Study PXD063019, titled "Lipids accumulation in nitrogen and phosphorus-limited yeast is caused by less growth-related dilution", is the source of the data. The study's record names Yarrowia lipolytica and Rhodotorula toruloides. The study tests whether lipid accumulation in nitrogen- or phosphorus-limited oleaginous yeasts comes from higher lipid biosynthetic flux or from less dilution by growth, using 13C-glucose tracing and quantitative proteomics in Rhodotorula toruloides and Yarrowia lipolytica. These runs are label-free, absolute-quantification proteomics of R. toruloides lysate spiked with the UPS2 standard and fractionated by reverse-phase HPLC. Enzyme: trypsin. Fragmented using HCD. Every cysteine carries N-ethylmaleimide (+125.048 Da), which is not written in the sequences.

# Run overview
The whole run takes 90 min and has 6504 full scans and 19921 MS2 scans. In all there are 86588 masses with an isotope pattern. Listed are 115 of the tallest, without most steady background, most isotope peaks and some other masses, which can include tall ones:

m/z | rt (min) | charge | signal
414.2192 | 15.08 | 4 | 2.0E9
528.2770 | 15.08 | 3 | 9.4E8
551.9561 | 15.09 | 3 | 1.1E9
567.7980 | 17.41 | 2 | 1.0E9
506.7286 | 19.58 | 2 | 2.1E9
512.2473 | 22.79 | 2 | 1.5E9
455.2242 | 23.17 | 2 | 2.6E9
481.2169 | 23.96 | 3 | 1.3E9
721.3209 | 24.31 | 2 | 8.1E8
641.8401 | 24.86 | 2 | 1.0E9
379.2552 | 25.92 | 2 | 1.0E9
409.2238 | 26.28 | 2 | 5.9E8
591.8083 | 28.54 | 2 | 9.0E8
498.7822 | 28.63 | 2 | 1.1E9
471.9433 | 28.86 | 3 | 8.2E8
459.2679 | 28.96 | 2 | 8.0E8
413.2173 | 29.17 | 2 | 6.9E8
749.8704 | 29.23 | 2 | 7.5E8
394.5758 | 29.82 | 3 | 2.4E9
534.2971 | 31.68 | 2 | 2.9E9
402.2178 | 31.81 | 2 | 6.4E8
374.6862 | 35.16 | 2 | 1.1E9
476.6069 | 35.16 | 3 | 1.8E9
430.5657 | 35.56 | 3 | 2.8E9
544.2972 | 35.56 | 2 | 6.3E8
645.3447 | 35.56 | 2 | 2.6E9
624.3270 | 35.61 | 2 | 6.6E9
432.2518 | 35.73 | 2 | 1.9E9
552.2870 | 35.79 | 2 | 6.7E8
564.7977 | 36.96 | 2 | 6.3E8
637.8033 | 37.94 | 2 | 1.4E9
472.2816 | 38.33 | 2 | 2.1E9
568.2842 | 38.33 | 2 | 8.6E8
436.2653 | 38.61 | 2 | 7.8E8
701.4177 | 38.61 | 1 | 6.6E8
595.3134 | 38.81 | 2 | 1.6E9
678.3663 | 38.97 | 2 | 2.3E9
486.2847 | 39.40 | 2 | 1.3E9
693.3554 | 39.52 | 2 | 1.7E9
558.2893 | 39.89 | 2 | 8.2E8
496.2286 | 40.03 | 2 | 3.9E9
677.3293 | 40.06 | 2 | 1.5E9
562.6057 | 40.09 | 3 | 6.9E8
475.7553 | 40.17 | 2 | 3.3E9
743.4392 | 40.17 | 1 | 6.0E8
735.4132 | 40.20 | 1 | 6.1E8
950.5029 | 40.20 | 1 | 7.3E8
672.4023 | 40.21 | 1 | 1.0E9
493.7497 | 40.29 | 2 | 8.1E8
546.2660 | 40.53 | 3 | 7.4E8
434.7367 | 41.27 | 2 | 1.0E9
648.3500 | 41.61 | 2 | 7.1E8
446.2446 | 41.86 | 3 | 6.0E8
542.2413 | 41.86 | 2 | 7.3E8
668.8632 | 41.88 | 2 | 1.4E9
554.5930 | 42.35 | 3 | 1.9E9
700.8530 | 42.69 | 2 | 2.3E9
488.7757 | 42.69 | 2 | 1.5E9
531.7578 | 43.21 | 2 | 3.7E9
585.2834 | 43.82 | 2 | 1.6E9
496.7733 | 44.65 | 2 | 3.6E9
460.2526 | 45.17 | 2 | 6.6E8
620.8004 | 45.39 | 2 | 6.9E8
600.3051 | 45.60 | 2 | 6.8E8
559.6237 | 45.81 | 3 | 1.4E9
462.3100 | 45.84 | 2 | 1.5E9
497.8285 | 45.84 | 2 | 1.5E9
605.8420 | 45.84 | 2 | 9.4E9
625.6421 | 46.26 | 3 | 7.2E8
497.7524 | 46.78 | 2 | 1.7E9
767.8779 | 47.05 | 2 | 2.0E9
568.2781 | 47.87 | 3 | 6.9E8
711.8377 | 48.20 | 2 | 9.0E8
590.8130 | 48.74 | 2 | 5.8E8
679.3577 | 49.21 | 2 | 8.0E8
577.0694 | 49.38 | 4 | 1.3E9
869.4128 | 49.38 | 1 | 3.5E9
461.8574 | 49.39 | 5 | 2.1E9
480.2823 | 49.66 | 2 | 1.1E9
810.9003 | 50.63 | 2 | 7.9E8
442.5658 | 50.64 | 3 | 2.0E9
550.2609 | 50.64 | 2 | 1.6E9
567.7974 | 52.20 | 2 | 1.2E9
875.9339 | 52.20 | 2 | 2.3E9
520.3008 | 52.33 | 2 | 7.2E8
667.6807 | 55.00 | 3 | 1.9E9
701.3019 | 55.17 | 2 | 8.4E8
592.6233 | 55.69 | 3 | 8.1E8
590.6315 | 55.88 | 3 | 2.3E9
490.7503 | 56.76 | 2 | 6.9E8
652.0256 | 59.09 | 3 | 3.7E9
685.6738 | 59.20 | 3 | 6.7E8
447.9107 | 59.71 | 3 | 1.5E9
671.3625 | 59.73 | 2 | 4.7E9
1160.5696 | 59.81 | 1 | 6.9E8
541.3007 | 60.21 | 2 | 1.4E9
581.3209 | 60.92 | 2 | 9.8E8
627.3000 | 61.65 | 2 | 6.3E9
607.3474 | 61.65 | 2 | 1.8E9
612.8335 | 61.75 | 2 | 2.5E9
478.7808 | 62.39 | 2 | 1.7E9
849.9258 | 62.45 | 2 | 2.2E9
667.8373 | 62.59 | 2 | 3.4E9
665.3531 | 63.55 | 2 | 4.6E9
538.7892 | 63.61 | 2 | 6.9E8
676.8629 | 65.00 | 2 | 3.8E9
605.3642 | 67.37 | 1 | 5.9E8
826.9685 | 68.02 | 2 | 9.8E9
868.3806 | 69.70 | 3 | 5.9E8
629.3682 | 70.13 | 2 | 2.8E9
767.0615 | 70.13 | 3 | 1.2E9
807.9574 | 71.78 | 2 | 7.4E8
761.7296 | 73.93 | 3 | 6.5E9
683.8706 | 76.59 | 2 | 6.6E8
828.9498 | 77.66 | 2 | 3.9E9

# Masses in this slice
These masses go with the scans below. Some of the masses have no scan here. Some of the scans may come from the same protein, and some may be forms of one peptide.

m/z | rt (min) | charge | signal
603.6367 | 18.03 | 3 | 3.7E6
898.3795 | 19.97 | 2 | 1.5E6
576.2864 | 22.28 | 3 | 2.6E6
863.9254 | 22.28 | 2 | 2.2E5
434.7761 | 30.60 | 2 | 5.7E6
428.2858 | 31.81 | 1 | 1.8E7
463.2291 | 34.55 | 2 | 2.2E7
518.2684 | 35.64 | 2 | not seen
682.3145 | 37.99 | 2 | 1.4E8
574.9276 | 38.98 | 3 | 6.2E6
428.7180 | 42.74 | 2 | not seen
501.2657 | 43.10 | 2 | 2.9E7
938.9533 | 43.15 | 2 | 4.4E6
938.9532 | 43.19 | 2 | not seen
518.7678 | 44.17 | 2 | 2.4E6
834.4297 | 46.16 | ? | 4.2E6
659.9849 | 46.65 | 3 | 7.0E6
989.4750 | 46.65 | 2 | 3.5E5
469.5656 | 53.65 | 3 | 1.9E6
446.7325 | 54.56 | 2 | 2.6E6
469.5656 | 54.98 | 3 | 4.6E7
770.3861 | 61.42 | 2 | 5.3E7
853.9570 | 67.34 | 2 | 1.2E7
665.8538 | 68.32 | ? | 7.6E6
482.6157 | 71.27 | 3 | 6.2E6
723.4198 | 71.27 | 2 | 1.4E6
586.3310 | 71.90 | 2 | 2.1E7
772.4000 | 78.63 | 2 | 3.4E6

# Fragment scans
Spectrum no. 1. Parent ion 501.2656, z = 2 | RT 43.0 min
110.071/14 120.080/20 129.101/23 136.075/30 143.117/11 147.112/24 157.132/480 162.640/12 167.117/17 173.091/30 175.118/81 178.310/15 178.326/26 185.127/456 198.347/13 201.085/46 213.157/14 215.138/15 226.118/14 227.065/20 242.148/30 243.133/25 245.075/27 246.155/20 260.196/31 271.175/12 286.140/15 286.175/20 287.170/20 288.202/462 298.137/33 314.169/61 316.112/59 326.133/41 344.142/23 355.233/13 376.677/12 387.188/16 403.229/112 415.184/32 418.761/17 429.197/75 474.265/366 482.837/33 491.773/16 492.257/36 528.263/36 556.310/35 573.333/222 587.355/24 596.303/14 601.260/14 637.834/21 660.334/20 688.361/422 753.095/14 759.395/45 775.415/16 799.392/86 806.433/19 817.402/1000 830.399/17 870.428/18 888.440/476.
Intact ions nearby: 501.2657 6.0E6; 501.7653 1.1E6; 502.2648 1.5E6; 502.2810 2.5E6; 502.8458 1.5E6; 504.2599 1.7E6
Peak identities: 157.132 (a2), 167.117 (b2-H2O), 173.091 (internal AE-CO), 175.118 (y1), 185.127 (b2), 201.085 (internal AE), 227.065 (internal ED-H2O), 245.075 (internal ED), 271.175 (y2-NH3), 286.140 (internal DVA), 286.175 (a3), 287.170 (y5²⁺), 288.202 (y2), 314.169 (b3), 316.112 (internal AED), 326.133 (internal EDV-H2O), 344.142 (internal EDV), 403.229 (y3), 415.184 (internal AEDV), 429.197 (b4), 474.265 (y4), 492.257 (precursor-H2O²⁺), 528.263 (b5), 556.310 (y5-NH3), 573.333 (y5), 688.361 (y6), 799.392 (y7-H2O), 817.402 (y7), 870.428 (y8-H2O), 888.440 (y8)
Best candidate: LAEDVADLR (99%)

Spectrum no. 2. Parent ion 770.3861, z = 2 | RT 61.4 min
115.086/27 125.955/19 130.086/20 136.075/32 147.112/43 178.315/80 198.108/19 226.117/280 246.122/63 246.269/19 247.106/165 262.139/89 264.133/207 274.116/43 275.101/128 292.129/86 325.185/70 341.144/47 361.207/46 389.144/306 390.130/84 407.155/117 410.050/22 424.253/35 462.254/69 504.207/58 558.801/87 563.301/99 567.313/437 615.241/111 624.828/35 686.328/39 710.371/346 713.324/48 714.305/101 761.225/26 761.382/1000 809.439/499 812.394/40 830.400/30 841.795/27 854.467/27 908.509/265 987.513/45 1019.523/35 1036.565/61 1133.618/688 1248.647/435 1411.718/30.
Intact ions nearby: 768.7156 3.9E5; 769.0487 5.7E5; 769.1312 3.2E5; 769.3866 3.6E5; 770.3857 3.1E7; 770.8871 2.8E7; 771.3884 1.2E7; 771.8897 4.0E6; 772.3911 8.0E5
Peak identities: 130.086 (y1-NH3), 136.075 (immonium Y), 147.112 (y1), 226.117 (internal PQ), 262.139 (y2), 264.133 (a2), 274.116 (b2-H2O), 275.101 (b2-NH3), 292.129 (b2), 325.185 (internal PQV), 341.144 (internal DPQ), 361.207 (y3), 389.144 (b3-H2O), 390.130 (b3-NH3), 407.155 (b3), 424.253 (internal PQVV), 462.254 (y4), 504.207 (b4), 558.801 (y10-NH3²⁺), 563.301 (y5), 567.313 (y10²⁺), 615.241 (b5-NH3), 624.828 (y11²⁺), 710.371 (y6), 713.324 (b6-H2O), 714.305 (b6-NH3), 761.382 (precursor-H2O²⁺), 809.439 (y7), 812.394 (b7-H2O), 830.400 (b7), 908.509 (y8), 1036.565 (y9), 1133.618 (y10), 1248.647 (y11), 1411.718 (y12)
Best candidate: QYDPQVVFTTVDK (99%)

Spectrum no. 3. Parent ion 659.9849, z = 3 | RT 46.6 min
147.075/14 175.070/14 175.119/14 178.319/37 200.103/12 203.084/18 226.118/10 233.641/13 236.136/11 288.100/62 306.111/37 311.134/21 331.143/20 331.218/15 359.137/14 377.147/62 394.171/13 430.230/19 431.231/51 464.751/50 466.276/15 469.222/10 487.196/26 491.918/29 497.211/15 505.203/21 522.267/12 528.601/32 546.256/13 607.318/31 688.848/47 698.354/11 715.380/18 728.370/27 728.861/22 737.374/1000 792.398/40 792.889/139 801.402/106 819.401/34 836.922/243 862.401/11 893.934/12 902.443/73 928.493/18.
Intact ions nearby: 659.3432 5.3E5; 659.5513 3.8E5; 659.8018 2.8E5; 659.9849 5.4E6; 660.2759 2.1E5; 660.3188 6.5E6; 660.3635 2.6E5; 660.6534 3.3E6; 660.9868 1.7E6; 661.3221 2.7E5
Peak identities: 147.075 (a2), 175.070 (b2), 175.119 (y1), 200.103 (internal AQ), 203.084 (internal MA), 226.118 (internal QP), 288.100 (b3-H2O), 306.111 (b3), 331.143 (internal MAQ), 331.218 (y2), 359.137 (b4-H2O), 377.147 (b4), 431.231 (internal PYGL), 464.751 (y8²⁺), 487.196 (b5-H2O), 505.203 (b5), 522.267 (y9²⁺), 546.256 (internal PYGLD), 607.318 (y11²⁺), 688.848 (y12²⁺), 698.354 (y6-NH3), 715.380 (y6), 728.370 (y13-H2O²⁺), 728.861 (y13-NH3²⁺), 737.374 (y13²⁺), 792.398 (y14-H2O²⁺), 792.889 (y14-NH3²⁺), 801.402 (y14²⁺), 836.922 (y15²⁺), 893.934 (y16-NH3²⁺), 902.443 (y16²⁺), 928.493 (y8)
Best candidate: SSMAQPYGLDNVPGTERR (99%)

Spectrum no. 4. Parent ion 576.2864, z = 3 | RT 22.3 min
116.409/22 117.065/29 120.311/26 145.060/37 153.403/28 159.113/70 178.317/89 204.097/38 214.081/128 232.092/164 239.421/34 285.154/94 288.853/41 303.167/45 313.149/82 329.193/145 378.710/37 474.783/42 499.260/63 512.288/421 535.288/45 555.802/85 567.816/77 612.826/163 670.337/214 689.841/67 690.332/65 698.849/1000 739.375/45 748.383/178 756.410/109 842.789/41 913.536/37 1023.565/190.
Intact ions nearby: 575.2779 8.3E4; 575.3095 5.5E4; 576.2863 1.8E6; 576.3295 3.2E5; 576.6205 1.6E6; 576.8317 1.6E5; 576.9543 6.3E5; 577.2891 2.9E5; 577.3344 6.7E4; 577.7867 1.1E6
Peak identities: 117.065 (a2), 145.060 (b2), 204.097 (a3), 214.081 (b3-H2O), 232.092 (b3), 285.154 (internal GIN), 313.149 (b4-H2O), 329.193 (y3), 378.710 (y7²⁺), 499.260 (y15³⁺), 512.288 (y10²⁺), 555.802 (y11²⁺), 612.826 (y12²⁺), 670.337 (y13²⁺), 689.841 (y14-H2O²⁺), 690.332 (y14-NH3²⁺), 698.849 (y14²⁺), 748.383 (y15²⁺), 756.410 (y7), 1023.565 (y10)
Best candidate: SGSVGDNSPGINANKPGR (99%)

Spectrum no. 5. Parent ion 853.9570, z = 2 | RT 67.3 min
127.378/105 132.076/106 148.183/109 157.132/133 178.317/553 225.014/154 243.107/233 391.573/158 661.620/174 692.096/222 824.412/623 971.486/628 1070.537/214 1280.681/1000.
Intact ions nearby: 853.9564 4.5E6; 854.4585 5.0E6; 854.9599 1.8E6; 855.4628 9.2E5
Peak identities: 157.132 (a2), 243.107 (internal NQ), 824.412 (y8), 971.486 (y9), 1070.537 (y10), 1280.681 (y12)
Best candidate: ALNQPLVFPGSSVSYK (90%)

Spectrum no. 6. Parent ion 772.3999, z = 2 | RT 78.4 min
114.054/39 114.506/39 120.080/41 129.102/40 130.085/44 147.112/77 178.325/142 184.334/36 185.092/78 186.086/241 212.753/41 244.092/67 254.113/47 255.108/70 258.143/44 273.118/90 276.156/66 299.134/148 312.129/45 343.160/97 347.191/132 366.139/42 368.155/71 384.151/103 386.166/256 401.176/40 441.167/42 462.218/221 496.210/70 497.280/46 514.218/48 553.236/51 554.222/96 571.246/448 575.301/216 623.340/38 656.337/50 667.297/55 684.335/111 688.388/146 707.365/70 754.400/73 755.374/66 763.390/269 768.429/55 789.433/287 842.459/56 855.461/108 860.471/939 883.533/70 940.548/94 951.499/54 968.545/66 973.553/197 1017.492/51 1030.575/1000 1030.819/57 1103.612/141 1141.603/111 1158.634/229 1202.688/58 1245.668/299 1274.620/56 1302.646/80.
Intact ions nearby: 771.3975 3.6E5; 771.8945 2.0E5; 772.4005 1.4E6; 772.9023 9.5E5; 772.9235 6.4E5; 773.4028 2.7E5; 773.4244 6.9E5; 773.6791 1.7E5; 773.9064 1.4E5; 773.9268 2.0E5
Peak identities: 114.054 (b1), 129.102 (y1-H2O), 130.085 (y1-NH3), 147.112 (y1), 185.092 (b2), 186.086 (internal AN), 255.108 (internal ANS-H2O), 258.143 (y2-H2O), 273.118 (internal ANS), 276.156 (y2), 299.134 (b3), 347.191 (y3), 368.155 (b4-H2O), 386.166 (b4), 401.176 (internal ANSQ), 462.218 (y4), 496.210 (b5-H2O), 514.218 (b5), 553.236 (b6-H2O), 554.222 (b6-NH3), 571.246 (b6), 575.301 (y5), 623.340 (y12²⁺), 656.337 (a7), 667.297 (b7-NH3), 684.335 (b7), 688.388 (y6), 707.365 (y14-NH3²⁺), 755.374 (b8), 763.390 (precursor-H2O²⁺), 789.433 (y7), 842.459 (y8-H2O), 860.471 (y8), 951.499 (b10-H2O), 973.553 (y9), 1030.575 (y10), 1141.603 (y11-NH3), 1158.634 (y11), 1245.668 (y12)
Best candidate: [Acetyl]-AANSQGIATLLDAEK (99%)

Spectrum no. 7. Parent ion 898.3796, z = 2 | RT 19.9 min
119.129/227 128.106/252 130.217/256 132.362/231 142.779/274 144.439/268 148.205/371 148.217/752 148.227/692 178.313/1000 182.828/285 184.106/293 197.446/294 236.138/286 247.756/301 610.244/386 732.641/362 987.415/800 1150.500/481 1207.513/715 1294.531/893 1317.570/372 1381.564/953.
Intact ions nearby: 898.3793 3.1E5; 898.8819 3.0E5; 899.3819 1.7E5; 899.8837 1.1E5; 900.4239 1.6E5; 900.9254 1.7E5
Peak identities: 987.415 (y11), 1294.531 (y14), 1317.570 (y15-CH4SO), 1381.564 (y15)
Best candidate: AGSQASSGYGGGTGM[Oxidation]YSGGK (90%)

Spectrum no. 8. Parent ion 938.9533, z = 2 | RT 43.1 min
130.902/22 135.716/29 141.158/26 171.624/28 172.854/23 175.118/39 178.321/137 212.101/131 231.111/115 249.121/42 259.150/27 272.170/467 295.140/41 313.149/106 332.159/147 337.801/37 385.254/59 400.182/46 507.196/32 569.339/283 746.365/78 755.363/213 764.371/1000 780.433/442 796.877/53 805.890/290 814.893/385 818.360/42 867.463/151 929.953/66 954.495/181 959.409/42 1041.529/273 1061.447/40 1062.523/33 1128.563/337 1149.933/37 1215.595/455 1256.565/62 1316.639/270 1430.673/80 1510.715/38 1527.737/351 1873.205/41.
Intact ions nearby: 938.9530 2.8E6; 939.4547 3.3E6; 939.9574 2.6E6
Peak identities: 175.118 (y1), 212.101 (internal PN), 231.111 (b2-H2O), 249.121 (b2), 272.170 (y2), 295.140 (internal TPN-H2O), 313.149 (internal TPN), 332.159 (b3-H2O), 385.254 (y3), 400.182 (internal PNTS), 569.339 (y5), 755.363 (y15-H2O²⁺), 764.371 (y15²⁺), 780.433 (y7), 805.890 (y16-H2O²⁺), 814.893 (y16²⁺), 818.360 (b8-H2O), 867.463 (y8), 929.953 (precursor-H2O²⁺), 954.495 (y9), 1041.529 (y10), 1128.563 (y11), 1215.595 (y12), 1316.639 (y13), 1430.673 (y14), 1510.715 (y15-NH3), 1527.737 (y15)
Best candidate: FTTPNTSSSSSPNPSIPR (99%)

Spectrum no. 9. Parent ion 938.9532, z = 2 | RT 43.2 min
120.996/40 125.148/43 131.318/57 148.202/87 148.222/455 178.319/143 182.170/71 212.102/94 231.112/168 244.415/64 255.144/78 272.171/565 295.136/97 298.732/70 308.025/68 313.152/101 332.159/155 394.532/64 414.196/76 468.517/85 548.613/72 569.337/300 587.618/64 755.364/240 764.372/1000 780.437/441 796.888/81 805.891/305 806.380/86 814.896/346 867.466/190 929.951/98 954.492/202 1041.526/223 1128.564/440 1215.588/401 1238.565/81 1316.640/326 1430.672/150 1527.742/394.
Same precursor as scan 8 and at about the same time. Recurring here: that scan's y10, y11, y12, y13, y14, y15, y15²⁺ and y16²⁺.
Peak identities: 212.102 (internal PN), 231.112 (b2-H2O), 255.144 (y2-NH3), 272.171 (y2), 313.152 (internal TPN), 332.159 (b3-H2O), 414.196 (internal TTPN), 569.337 (y5), 755.364 (y15-H2O²⁺), 764.372 (y15²⁺), 780.437 (y7), 805.891 (y16-H2O²⁺), 806.380 (y16-NH3²⁺), 814.896 (y16²⁺), 867.466 (y8), 929.951 (precursor-H2O²⁺), 954.492 (y9), 1041.526 (y10), 1128.564 (y11), 1215.588 (y12), 1316.640 (y13), 1430.672 (y14), 1527.742 (y15)
Best candidate: FTTPNTSSSSSPNPSIPR (99%)

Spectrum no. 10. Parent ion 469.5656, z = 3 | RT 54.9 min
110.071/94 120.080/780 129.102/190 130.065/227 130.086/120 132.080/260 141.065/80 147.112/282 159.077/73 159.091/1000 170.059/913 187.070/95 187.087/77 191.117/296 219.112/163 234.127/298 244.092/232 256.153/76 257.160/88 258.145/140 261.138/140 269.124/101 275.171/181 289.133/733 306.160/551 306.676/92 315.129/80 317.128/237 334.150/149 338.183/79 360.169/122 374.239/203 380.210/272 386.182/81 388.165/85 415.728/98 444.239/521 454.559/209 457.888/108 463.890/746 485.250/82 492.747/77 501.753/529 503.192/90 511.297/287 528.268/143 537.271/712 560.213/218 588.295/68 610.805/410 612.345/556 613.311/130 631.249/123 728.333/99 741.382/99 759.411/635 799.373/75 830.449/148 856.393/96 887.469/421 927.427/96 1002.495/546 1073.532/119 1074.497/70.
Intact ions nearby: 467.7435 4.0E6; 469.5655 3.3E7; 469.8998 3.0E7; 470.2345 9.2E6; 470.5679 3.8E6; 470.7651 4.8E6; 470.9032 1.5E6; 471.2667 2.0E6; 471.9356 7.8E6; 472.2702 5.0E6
Peak identities: 110.071 (immonium H), 120.080 (immonium F), 129.102 (y1-H2O), 130.086 (y1-NH3), 147.112 (y1), 159.077 (internal AD-CO), 159.091 (immonium W), 187.070 (internal AD), 191.117 (internal FA-CO), 219.112 (internal FA), 244.092 (internal ADG), 256.153 (y4²⁺), 257.160 (y2-H2O), 258.145 (y2-NH3), 275.171 (y2), 306.160 (a2), 306.676 (y5²⁺), 315.129 (internal ADGA), 334.150 (b2), 338.183 (internal THV), 374.239 (y3), 380.210 (y6²⁺), 386.182 (internal FTH), 415.728 (y7²⁺), 444.239 (y8²⁺), 463.890 (precursor-NH3³⁺), 485.250 (internal FTHV), 492.747 (y9-H2O²⁺), 501.753 (y9²⁺), 511.297 (y4), 528.268 (y10-H2O²⁺), 537.271 (y10²⁺), 610.805 (y11²⁺), 612.345 (y5), 759.411 (y6), 830.449 (y7), 887.469 (y8), 1002.495 (y9), 1073.532 (y10)
Best candidate: WFADGAFTHVQK (99%)

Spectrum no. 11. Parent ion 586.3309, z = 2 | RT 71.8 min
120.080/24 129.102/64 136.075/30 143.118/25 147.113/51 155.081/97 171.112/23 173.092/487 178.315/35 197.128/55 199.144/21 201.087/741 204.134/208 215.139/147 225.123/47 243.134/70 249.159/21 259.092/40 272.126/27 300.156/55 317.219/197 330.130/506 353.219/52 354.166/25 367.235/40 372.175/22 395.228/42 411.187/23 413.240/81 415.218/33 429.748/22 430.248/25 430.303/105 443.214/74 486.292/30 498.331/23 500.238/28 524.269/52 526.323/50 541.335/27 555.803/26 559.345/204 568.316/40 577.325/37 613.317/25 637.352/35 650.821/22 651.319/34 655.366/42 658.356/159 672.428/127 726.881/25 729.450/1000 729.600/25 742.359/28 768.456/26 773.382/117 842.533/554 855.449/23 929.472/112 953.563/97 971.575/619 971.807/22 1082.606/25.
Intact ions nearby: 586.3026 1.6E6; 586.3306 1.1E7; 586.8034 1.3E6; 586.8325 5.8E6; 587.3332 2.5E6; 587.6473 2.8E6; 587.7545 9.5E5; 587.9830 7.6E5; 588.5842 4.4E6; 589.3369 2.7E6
Peak identities: 129.102 (y1-H2O), 143.118 (internal LG-CO), 147.113 (y1), 171.112 (internal LG), 173.092 (a2), 201.087 (b2), 204.134 (y2), 215.139 (internal EL-CO), 225.123 (internal EL-H2O), 243.134 (internal EL), 259.092 (internal EE), 300.156 (internal ELG), 317.219 (y3), 330.130 (b3), 354.166 (internal EEL-H2O), 372.175 (internal EEL), 413.240 (internal ELGL), 415.218 (a4), 430.303 (y4), 443.214 (b4), 486.292 (y9²⁺), 500.238 (b5), 541.335 (y5-H2O), 559.345 (y5), 577.325 (precursor-H2O²⁺), 613.317 (b6), 672.428 (y6), 729.450 (y7), 742.359 (b7), 842.533 (y8), 855.449 (b8), 953.563 (y9-H2O), 971.575 (y9), 1082.606 (y10-H2O)
Best candidate: AEELGLEILGK (99%)

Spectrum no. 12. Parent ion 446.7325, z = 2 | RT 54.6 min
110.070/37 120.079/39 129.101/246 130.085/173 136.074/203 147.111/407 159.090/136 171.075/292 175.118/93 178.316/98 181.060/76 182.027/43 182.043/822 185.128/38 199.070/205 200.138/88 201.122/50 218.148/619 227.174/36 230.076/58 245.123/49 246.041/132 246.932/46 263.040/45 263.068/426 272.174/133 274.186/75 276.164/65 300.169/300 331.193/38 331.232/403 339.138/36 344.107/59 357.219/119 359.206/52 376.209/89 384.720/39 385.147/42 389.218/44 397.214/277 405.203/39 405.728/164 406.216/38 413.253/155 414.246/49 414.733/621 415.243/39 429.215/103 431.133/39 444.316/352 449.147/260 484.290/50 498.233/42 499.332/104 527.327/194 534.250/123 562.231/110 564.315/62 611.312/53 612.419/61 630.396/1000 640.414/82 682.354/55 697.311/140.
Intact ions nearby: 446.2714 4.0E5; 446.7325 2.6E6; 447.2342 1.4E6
Peak identities: 129.101 (y1-H2O), 130.085 (y1-NH3), 147.111 (y1), 159.090 (immonium W), 199.070 (b2-CH4SO), 200.138 (y2-H2O), 201.122 (y2-NH3), 218.148 (y2), 263.068 (b2), 331.232 (y3), 357.219 (y6-CH4SO²⁺), 385.147 (b3-CH4SO), 389.218 (y6²⁺), 413.253 (internal WLI), 414.733 (precursor-CH4SO²⁺), 431.133 (b3-H2O), 444.316 (y4), 449.147 (b3), 484.290 (internal WLIA), 498.233 (b4-CH4SO), 562.231 (b4), 611.312 (b5-CH4SO), 630.396 (y5), 682.354 (b6-CH4SO)
Best candidate: DM[Oxidation]WLIAK (99%)

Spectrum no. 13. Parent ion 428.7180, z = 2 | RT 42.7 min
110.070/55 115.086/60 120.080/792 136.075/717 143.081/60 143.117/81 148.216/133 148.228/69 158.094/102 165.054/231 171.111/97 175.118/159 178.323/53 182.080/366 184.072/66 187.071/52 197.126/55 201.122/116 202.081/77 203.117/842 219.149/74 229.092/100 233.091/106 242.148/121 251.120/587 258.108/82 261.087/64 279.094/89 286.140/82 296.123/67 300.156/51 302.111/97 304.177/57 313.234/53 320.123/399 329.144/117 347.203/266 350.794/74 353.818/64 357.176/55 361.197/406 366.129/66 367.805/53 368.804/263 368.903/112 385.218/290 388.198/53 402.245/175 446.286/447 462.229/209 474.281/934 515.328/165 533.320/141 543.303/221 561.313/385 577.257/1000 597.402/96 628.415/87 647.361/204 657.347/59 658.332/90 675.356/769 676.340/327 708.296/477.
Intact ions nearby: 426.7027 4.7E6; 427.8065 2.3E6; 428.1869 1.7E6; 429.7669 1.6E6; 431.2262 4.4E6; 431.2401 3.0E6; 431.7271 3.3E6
Peak identities: 120.080 (immonium F), 136.075 (immonium Y), 182.080 (y1), 279.094 (y2-NH3), 296.123 (y2), 304.177 (b2), 361.197 (b3), 366.129 (y3-NH3), 446.286 (a4), 474.281 (b4), 533.320 (a5), 543.303 (b5-H2O), 561.313 (b5), 647.361 (a6), 657.347 (b6-H2O), 658.332 (b6-NH3), 675.356 (b6)
Best candidate: RFGISNY (95%)

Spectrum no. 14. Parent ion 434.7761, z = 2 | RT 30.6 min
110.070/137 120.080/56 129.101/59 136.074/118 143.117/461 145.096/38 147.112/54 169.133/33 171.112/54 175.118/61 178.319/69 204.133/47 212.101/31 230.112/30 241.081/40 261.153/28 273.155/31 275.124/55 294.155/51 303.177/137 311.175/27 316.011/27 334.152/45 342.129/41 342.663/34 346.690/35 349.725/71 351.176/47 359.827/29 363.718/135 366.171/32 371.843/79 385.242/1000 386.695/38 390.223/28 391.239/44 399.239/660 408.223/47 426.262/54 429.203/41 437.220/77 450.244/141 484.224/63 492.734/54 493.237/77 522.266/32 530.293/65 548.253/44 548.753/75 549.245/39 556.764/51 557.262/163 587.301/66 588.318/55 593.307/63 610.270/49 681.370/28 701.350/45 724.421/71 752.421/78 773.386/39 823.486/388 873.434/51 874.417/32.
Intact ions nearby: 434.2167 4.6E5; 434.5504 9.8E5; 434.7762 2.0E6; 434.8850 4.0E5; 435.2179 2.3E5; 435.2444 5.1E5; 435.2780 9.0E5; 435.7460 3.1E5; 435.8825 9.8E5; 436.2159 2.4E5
Peak identities: none made
Best candidate: not identified

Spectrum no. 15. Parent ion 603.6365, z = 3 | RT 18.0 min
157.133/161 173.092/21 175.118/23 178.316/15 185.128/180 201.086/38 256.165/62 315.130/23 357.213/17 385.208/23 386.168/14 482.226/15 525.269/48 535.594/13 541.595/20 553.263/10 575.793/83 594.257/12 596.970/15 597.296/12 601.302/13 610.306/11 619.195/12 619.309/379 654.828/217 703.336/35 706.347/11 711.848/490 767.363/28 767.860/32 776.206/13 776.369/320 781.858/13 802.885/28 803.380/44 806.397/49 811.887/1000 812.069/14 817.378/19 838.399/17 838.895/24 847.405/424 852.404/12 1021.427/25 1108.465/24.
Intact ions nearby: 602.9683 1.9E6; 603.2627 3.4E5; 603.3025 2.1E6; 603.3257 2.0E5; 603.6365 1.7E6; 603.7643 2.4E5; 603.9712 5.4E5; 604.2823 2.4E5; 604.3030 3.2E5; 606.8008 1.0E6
Peak identities: 157.133 (a2), 173.092 (internal AE-CO), 175.118 (y1), 185.128 (b2), 201.086 (internal AE), 256.165 (b3), 315.130 (internal AEN), 357.213 (a4), 385.208 (b4), 386.168 (internal AAEN), 482.226 (b5-NH3), 525.269 (y10²⁺), 541.595 (y16³⁺), 553.263 (b6-NH3), 575.793 (y11²⁺), 596.970 (precursor-H2O³⁺), 597.296 (precursor-NH3³⁺), 610.306 (y12-H2O²⁺), 619.309 (y12²⁺), 654.828 (y13²⁺), 703.336 (y14-NH3²⁺), 711.848 (y14²⁺), 767.363 (y15-H2O²⁺), 767.860 (y15-NH3²⁺), 776.369 (y15²⁺), 802.885 (y16-H2O²⁺), 803.380 (y16-NH3²⁺), 806.397 (y8), 811.887 (y16²⁺), 838.399 (y17-H2O²⁺), 838.895 (y17-NH3²⁺), 847.405 (y17²⁺)
Best candidate: LAAENASTSRPTTSSSAR picked at isotope +2 (99%)

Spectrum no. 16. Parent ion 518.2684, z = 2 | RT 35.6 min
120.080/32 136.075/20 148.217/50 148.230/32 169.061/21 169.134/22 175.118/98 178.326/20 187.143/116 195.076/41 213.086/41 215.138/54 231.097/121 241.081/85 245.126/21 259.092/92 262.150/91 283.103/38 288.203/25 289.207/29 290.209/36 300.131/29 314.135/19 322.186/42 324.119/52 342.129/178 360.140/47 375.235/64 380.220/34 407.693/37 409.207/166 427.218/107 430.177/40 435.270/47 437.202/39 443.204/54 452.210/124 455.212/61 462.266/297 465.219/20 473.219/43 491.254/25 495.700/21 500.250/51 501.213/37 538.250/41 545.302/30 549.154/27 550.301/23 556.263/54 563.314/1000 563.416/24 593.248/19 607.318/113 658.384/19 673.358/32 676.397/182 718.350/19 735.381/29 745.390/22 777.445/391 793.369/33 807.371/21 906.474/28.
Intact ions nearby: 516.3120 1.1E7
Peak identities: 175.118 (y1), 187.143 (internal TI-CO), 215.138 (internal TI), 231.097 (a2), 241.081 (b2-H2O), 245.126 (y2-NH3), 259.092 (b2), 262.150 (y2), 342.129 (b3-H2O), 360.140 (b3), 375.235 (y3), 380.220 (y7-H2O²⁺), 455.212 (b4-H2O), 462.266 (y4), 473.219 (b4), 545.302 (y5-H2O), 556.263 (b5-H2O), 563.314 (y5), 658.384 (y6-H2O), 676.397 (y6), 777.445 (y7)
Best candidate: EETITSLSR (99%)

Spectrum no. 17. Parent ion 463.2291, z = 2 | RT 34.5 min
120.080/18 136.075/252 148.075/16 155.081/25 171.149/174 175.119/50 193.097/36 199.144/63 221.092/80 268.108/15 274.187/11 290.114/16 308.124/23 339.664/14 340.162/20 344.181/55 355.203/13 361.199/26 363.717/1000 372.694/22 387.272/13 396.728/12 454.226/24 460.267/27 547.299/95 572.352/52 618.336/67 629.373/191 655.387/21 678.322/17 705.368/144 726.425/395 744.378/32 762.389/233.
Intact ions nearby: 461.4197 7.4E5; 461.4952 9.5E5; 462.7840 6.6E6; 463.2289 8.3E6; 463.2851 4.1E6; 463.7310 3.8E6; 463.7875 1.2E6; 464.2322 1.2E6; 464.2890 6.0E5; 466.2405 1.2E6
Peak identities: 136.075 (immonium Y), 175.119 (y1), 193.097 (a2), 221.092 (b2), 290.114 (b3-H2O), 308.124 (b3), 344.181 (y6-H2O²⁺), 361.199 (y2), 372.694 (y7-H2O²⁺), 454.226 (precursor-H2O²⁺), 460.267 (y3), 547.299 (y4), 618.336 (y5), 705.368 (y6), 744.378 (y7-H2O), 762.389 (y7)
Best candidate: YGSASVWR (99%)

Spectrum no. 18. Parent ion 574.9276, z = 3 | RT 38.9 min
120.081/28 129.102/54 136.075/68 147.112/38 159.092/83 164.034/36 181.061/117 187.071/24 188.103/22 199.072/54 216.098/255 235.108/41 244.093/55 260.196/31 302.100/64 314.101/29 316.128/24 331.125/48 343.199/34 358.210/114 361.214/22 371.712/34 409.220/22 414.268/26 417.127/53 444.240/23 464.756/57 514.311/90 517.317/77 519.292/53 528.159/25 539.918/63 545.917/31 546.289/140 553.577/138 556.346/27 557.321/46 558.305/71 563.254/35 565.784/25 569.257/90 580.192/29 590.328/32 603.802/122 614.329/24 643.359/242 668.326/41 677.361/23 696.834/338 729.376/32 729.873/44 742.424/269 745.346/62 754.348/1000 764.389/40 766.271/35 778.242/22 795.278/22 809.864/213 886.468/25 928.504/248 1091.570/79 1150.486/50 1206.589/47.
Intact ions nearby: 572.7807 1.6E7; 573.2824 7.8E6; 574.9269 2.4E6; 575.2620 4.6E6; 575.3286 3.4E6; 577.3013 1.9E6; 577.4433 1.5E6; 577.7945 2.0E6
Peak identities: 129.102 (y1-H2O), 136.075 (immonium Y), 147.112 (y1), 159.092 (immonium W), 187.071 (internal GE), 188.103 (a2), 199.072 (b2-NH3), 216.098 (b2), 244.093 (internal QD), 302.100 (internal DGE), 314.101 (b3-NH3), 331.125 (b3), 358.210 (y4), 371.712 (y7²⁺), 417.127 (internal DGED), 464.756 (y8²⁺), 514.311 (y5), 545.917 (y14³⁺), 546.289 (y9²⁺), 569.257 (precursor-NH3³⁺), 603.802 (y10²⁺), 643.359 (y6), 668.326 (y11²⁺), 696.834 (y12²⁺), 742.424 (y7), 745.346 (y13-H2O²⁺), 754.348 (y13²⁺), 795.278 (b7), 809.864 (y14-NH3²⁺), 928.504 (y8), 1091.570 (y9), 1206.589 (y10)
Best candidate: SQDGEDYWVERPGGK (99%)

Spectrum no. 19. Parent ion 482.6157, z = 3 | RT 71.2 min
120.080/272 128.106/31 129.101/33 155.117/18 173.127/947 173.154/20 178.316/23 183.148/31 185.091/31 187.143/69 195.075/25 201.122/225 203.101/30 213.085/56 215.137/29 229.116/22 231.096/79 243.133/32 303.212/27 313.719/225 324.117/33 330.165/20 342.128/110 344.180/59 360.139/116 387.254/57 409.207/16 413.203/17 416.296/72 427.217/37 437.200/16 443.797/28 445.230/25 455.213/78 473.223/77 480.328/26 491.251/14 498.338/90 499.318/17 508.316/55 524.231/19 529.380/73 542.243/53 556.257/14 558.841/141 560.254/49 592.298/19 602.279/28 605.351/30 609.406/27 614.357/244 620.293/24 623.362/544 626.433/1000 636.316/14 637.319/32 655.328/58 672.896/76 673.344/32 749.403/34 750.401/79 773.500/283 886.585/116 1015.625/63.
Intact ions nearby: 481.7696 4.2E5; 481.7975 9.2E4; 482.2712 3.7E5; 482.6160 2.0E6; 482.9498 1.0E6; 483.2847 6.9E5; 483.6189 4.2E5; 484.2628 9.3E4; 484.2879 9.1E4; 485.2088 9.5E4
Peak identities: 120.080 (immonium F), 129.101 (y1-H2O), 173.127 (a2), 201.122 (b2), 203.101 (internal ET-CO), 213.085 (internal ET-H2O), 215.137 (internal EL-CO), 229.116 (internal VE), 231.096 (internal ET), 243.133 (internal EL), 303.212 (y2), 313.719 (y5²⁺), 330.165 (b3), 342.128 (internal ETE-H2O), 344.180 (internal TEL), 360.139 (internal ETE), 387.254 (y6²⁺), 413.203 (b4-H2O), 416.296 (y3), 443.797 (y7²⁺), 473.223 (internal ETEL), 480.328 (internal PILR), 491.251 (internal TELF), 508.316 (y8²⁺), 529.380 (y4), 542.243 (b5-H2O), 558.841 (y9²⁺), 560.254 (b5), 609.406 (y5-NH3), 614.357 (y10-H2O²⁺), 623.362 (y10²⁺), 626.433 (y5), 655.328 (b6-H2O), 672.896 (y11²⁺), 673.344 (b6), 773.500 (y6), 886.585 (y7), 1015.625 (y8)
Best candidate: TVETELFPILRK (99%)

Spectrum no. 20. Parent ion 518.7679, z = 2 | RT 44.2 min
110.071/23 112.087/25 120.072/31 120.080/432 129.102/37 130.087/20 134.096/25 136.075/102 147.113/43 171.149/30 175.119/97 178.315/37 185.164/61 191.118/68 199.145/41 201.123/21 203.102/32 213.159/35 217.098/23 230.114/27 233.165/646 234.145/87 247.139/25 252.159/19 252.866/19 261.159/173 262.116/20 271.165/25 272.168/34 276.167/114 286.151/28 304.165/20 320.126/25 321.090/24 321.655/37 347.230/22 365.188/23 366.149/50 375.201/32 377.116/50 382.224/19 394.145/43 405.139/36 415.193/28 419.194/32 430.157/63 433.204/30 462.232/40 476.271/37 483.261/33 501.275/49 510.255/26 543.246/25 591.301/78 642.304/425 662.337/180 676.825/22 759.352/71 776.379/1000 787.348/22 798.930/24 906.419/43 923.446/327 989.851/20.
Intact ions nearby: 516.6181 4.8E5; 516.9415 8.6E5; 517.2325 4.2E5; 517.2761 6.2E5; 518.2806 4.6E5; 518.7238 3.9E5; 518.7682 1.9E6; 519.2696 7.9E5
Peak identities: 120.080 (immonium F), 129.102 (y1-H2O), 130.087 (y1-NH3), 147.113 (y1), 201.123 (internal IS), 233.165 (a2), 234.145 (y2), 261.159 (b2), 347.230 (y3), 375.201 (b3), 430.157 (internal NADE), 462.232 (y8²⁺), 476.271 (y4), 510.255 (precursor-NH3²⁺), 591.301 (y5), 662.337 (y6), 759.352 (y7-NH3), 776.379 (y7), 906.419 (y8-NH3), 923.446 (y8)
Best candidate: LFNADEISK (99%)

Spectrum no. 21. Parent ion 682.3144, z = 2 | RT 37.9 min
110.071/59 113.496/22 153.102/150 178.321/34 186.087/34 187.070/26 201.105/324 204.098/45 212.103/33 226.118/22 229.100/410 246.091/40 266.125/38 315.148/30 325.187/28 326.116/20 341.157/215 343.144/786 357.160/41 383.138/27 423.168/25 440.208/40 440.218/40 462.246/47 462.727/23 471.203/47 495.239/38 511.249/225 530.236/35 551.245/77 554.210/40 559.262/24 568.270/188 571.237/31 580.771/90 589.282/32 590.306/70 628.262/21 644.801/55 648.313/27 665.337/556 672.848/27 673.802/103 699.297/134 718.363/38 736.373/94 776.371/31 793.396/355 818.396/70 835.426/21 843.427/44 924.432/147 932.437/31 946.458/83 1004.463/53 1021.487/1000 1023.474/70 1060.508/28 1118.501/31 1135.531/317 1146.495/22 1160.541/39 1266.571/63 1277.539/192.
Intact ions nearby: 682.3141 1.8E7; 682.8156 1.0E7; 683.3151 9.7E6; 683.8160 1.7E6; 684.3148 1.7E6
Peak identities: none made
Best candidate: not identified

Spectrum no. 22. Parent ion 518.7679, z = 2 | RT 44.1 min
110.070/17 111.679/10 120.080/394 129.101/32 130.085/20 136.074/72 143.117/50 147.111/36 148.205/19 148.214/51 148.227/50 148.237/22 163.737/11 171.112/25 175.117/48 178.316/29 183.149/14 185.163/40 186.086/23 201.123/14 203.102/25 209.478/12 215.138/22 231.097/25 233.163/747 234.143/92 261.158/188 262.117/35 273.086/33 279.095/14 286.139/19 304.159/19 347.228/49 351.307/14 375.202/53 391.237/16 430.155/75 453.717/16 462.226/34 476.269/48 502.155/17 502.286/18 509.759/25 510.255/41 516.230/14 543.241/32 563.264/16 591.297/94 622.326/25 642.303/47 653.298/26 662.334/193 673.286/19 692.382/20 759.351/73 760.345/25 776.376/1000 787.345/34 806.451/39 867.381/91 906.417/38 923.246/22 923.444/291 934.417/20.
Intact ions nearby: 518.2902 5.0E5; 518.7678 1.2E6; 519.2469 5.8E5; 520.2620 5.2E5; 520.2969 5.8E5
Same precursor as scan 20 and at about the same time. Recurring here: scan 20's y2, y3, y4, y5, y6, y7, y8 and y8²⁺.
Peak identities: 120.080 (immonium F), 129.101 (y1-H2O), 130.085 (y1-NH3), 147.111 (y1), 186.086 (internal NA), 201.123 (internal IS), 233.163 (a2), 234.143 (y2), 261.158 (b2), 262.117 (internal FN), 347.228 (y3), 375.202 (b3), 430.155 (internal NADE), 453.717 (y8-NH3²⁺), 462.226 (y8²⁺), 476.269 (y4), 509.759 (precursor-H2O²⁺), 510.255 (precursor-NH3²⁺), 591.297 (y5), 662.334 (y6), 673.286 (b6-NH3), 759.351 (y7-NH3), 776.376 (y7), 906.417 (y8-NH3), 923.444 (y8)
Best candidate: LFNADEISK (99%)

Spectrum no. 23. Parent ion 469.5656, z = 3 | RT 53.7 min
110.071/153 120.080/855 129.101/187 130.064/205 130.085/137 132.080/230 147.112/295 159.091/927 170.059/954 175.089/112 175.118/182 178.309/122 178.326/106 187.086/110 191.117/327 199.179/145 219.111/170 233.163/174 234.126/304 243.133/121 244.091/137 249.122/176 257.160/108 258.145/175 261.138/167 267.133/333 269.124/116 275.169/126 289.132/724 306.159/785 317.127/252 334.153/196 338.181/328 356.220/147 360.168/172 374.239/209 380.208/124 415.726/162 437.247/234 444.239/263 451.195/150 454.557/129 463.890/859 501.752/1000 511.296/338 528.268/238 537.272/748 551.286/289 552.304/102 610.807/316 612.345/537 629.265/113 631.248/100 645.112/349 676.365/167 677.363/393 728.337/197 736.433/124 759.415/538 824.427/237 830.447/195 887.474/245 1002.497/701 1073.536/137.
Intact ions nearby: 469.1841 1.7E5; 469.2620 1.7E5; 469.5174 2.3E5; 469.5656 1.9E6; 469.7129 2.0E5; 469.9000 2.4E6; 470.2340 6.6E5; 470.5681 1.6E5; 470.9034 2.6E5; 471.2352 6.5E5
The same precursor as scan 10. Shared peaks include scan 10's y7²⁺, y8, y8²⁺, y9, y9²⁺, y10, y10²⁺ and y11²⁺.
Peak identities: 110.071 (immonium H), 120.080 (immonium F), 129.101 (y1-H2O), 130.085 (y1-NH3), 147.112 (y1), 159.091 (immonium W), 191.117 (internal FA-CO), 219.111 (internal FA), 244.091 (internal ADG), 249.122 (internal FT), 257.160 (y2-H2O), 258.145 (y2-NH3), 275.169 (y2), 306.159 (a2), 334.153 (b2), 338.181 (internal THV), 374.239 (y3), 380.208 (y6²⁺), 415.726 (y7²⁺), 444.239 (y8²⁺), 463.890 (precursor-NH3³⁺), 501.752 (y9²⁺), 511.296 (y4), 528.268 (y10-H2O²⁺), 537.272 (y10²⁺), 610.807 (y11²⁺), 612.345 (y5), 759.415 (y6), 830.447 (y7), 887.474 (y8), 1002.497 (y9), 1073.536 (y10)
Best candidate: WFADGAFTHVQK (99%)

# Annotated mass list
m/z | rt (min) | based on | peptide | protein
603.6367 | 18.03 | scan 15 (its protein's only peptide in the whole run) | LAAENASTSRPTTSSSAR picked at isotope +2 | BY PROTMAP: gi|472586999|gb|EMS24498.1| mitogen-activated protein kinase kinase kinase kinase 4-like protein [Rhodosporidium toruloides NP11] gi|647394816|emb|CDR36050.1| RHTO0S01e13080g1_1 [Rhodos... (A0A0K3C9V9) (rests on one peptide)
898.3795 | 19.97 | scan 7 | AGSQASSGYGGGTGM[Oxidation]YSGGK | Transcription elongation factor SPT5 (A0A0K3CCG1)
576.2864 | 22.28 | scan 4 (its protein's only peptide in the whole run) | SGSVGDNSPGINANKPGR | Proteophosphoglycan ppg4 (A0A0K3CFY7) (rests on one peptide)
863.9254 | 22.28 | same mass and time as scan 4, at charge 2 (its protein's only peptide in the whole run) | SGSVGDNSPGINANKPGR | Proteophosphoglycan ppg4 (A0A0K3CFY7) (rests on one peptide)
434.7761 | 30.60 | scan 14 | unknown | -
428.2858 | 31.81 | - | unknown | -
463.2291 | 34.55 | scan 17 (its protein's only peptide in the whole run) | YGSASVWR | Serine/threonine-protein phosphatase (A0A511KFF0) (rests on one peptide)
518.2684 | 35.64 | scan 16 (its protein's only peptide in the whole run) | EETITSLSR | BY PROTMAP: gi|472584684|gb|EMS22270.1| centromeric protein E (Cenp-e protein) [Rhodosporidium toruloides NP11] gi|647399209|emb|CDR43760.1| RHTO0S08e05336g1_1 [Rhodosporidium toruloides] (A0A0K3CBD6) (rests on one peptide)
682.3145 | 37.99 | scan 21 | unknown | -
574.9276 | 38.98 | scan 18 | SQDGEDYWVERPGGK | Transcription elongation factor SPT5 (A0A0K3CCG1)
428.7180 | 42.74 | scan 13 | RFGISNY | Aldo-keto reductase (A0A511K8L2)
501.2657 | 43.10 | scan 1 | LAEDVADLR | Kinetochore protein NDC80 (A0A0K3CC27)
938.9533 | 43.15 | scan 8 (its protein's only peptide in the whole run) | FTTPNTSSSSSPNPSIPR | BY PROTMAP: gi|472586999|gb|EMS24498.1| mitogen-activated protein kinase kinase kinase kinase 4-like protein [Rhodosporidium toruloides NP11] gi|647394816|emb|CDR36050.1| RHTO0S01e13080g1_1 [Rhodos... (A0A0K3C9V9) (rests on one peptide)
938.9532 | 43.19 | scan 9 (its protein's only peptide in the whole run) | FTTPNTSSSSSPNPSIPR | BY PROTMAP: gi|472586999|gb|EMS24498.1| mitogen-activated protein kinase kinase kinase kinase 4-like protein [Rhodosporidium toruloides NP11] gi|647394816|emb|CDR36050.1| RHTO0S01e13080g1_1 [Rhodos... (A0A0K3C9V9) (rests on one peptide)
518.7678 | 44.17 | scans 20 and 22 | LFNADEISK | Transcription elongation factor SPT5 (A0A0K3CCG1)
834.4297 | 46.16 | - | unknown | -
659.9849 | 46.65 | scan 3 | SSMAQPYGLDNVPGTERR | Kinetochore protein NDC80 (A0A0K3CC27)
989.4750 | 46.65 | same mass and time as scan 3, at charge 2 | SSMAQPYGLDNVPGTERR | Kinetochore protein NDC80 (A0A0K3CC27)
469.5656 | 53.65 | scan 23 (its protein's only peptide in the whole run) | WFADGAFTHVQK | Nop domain-containing protein (A0A2S9ZZW9) (rests on one peptide)
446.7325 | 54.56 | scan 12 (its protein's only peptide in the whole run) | DM[Oxidation]WLIAK | OHCU decarboxylase protein (A0A511KAE1) (rests on one peptide)
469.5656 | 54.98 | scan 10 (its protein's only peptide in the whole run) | WFADGAFTHVQK | Nop domain-containing protein (A0A2S9ZZW9) (rests on one peptide)
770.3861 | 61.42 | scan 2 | QYDPQVVFTTVDK | Kinetochore protein NDC80 (A0A0K3CC27)
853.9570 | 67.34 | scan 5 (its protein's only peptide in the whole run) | ALNQPLVFPGSSVSYK | BY PROTMAP: gi|472588021|gb|EMS25517.1| NAD dependent oxidoreductase [Rhodosporidium toruloides NP11] gi|647401475|emb|CDR47738.1| RHTO0S15e01354g1_1 [Rhodosporidium toruloides] (A0A0K3CHW3) (rests on one peptide)
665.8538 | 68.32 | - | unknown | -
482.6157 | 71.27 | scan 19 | TVETELFPILRK | Aldo-keto reductase (A0A511K8L2)
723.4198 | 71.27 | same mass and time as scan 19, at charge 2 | TVETELFPILRK | Aldo-keto reductase (A0A511K8L2)
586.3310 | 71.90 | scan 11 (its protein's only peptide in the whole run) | AEELGLEILGK | RHTO0S03e06018g1_1 (A0A061AKV2) (rests on one peptide)
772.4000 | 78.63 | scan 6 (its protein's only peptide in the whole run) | [Acetyl]-AANSQGIATLLDAEK | V-type proton ATPase subunit G (A0A2T0A3A5) (rests on one peptide)

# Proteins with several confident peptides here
- Scans 1, 2 and 3: 3 peptides of Kinetochore protein NDC80 (FGENESH: predicted gene_3.484, A0A0K3CC27). These scans cover residues 133-150, 234-246 and 610-618 of its 739 residues.
- Scans 7, 18, 20 and 22: 3 peptides of Transcription elongation factor SPT5 (FGENESH: predicted gene_1.697, A0A0K3CCG1). These scans cover residues 409-417, 888-907 and 1287-1301 of its 1315 residues.
- Scans 8, 9 and 15: 2 peptides of BY PROTMAP: gi|472586999|gb|EMS24498.1| mitogen-activated protein kinase kinase kinase kinase 4-like protein [Rhodosporidium toruloides NP11] gi|647394816|emb|CDR36050.1| RHTO0S01e13080g1_1 [Rhodos... (FGENESH: predicted gene_2.325, A0A0K3C9V9). These scans cover residues 234-251 and 271-288 of its 1570 residues.
- Scans 13 and 19: 2 peptides of Aldo-keto reductase (Rt10032_c01g0352, A0A511K8L2). These scans cover residues 142-148 and 181-192 of its 336 residues.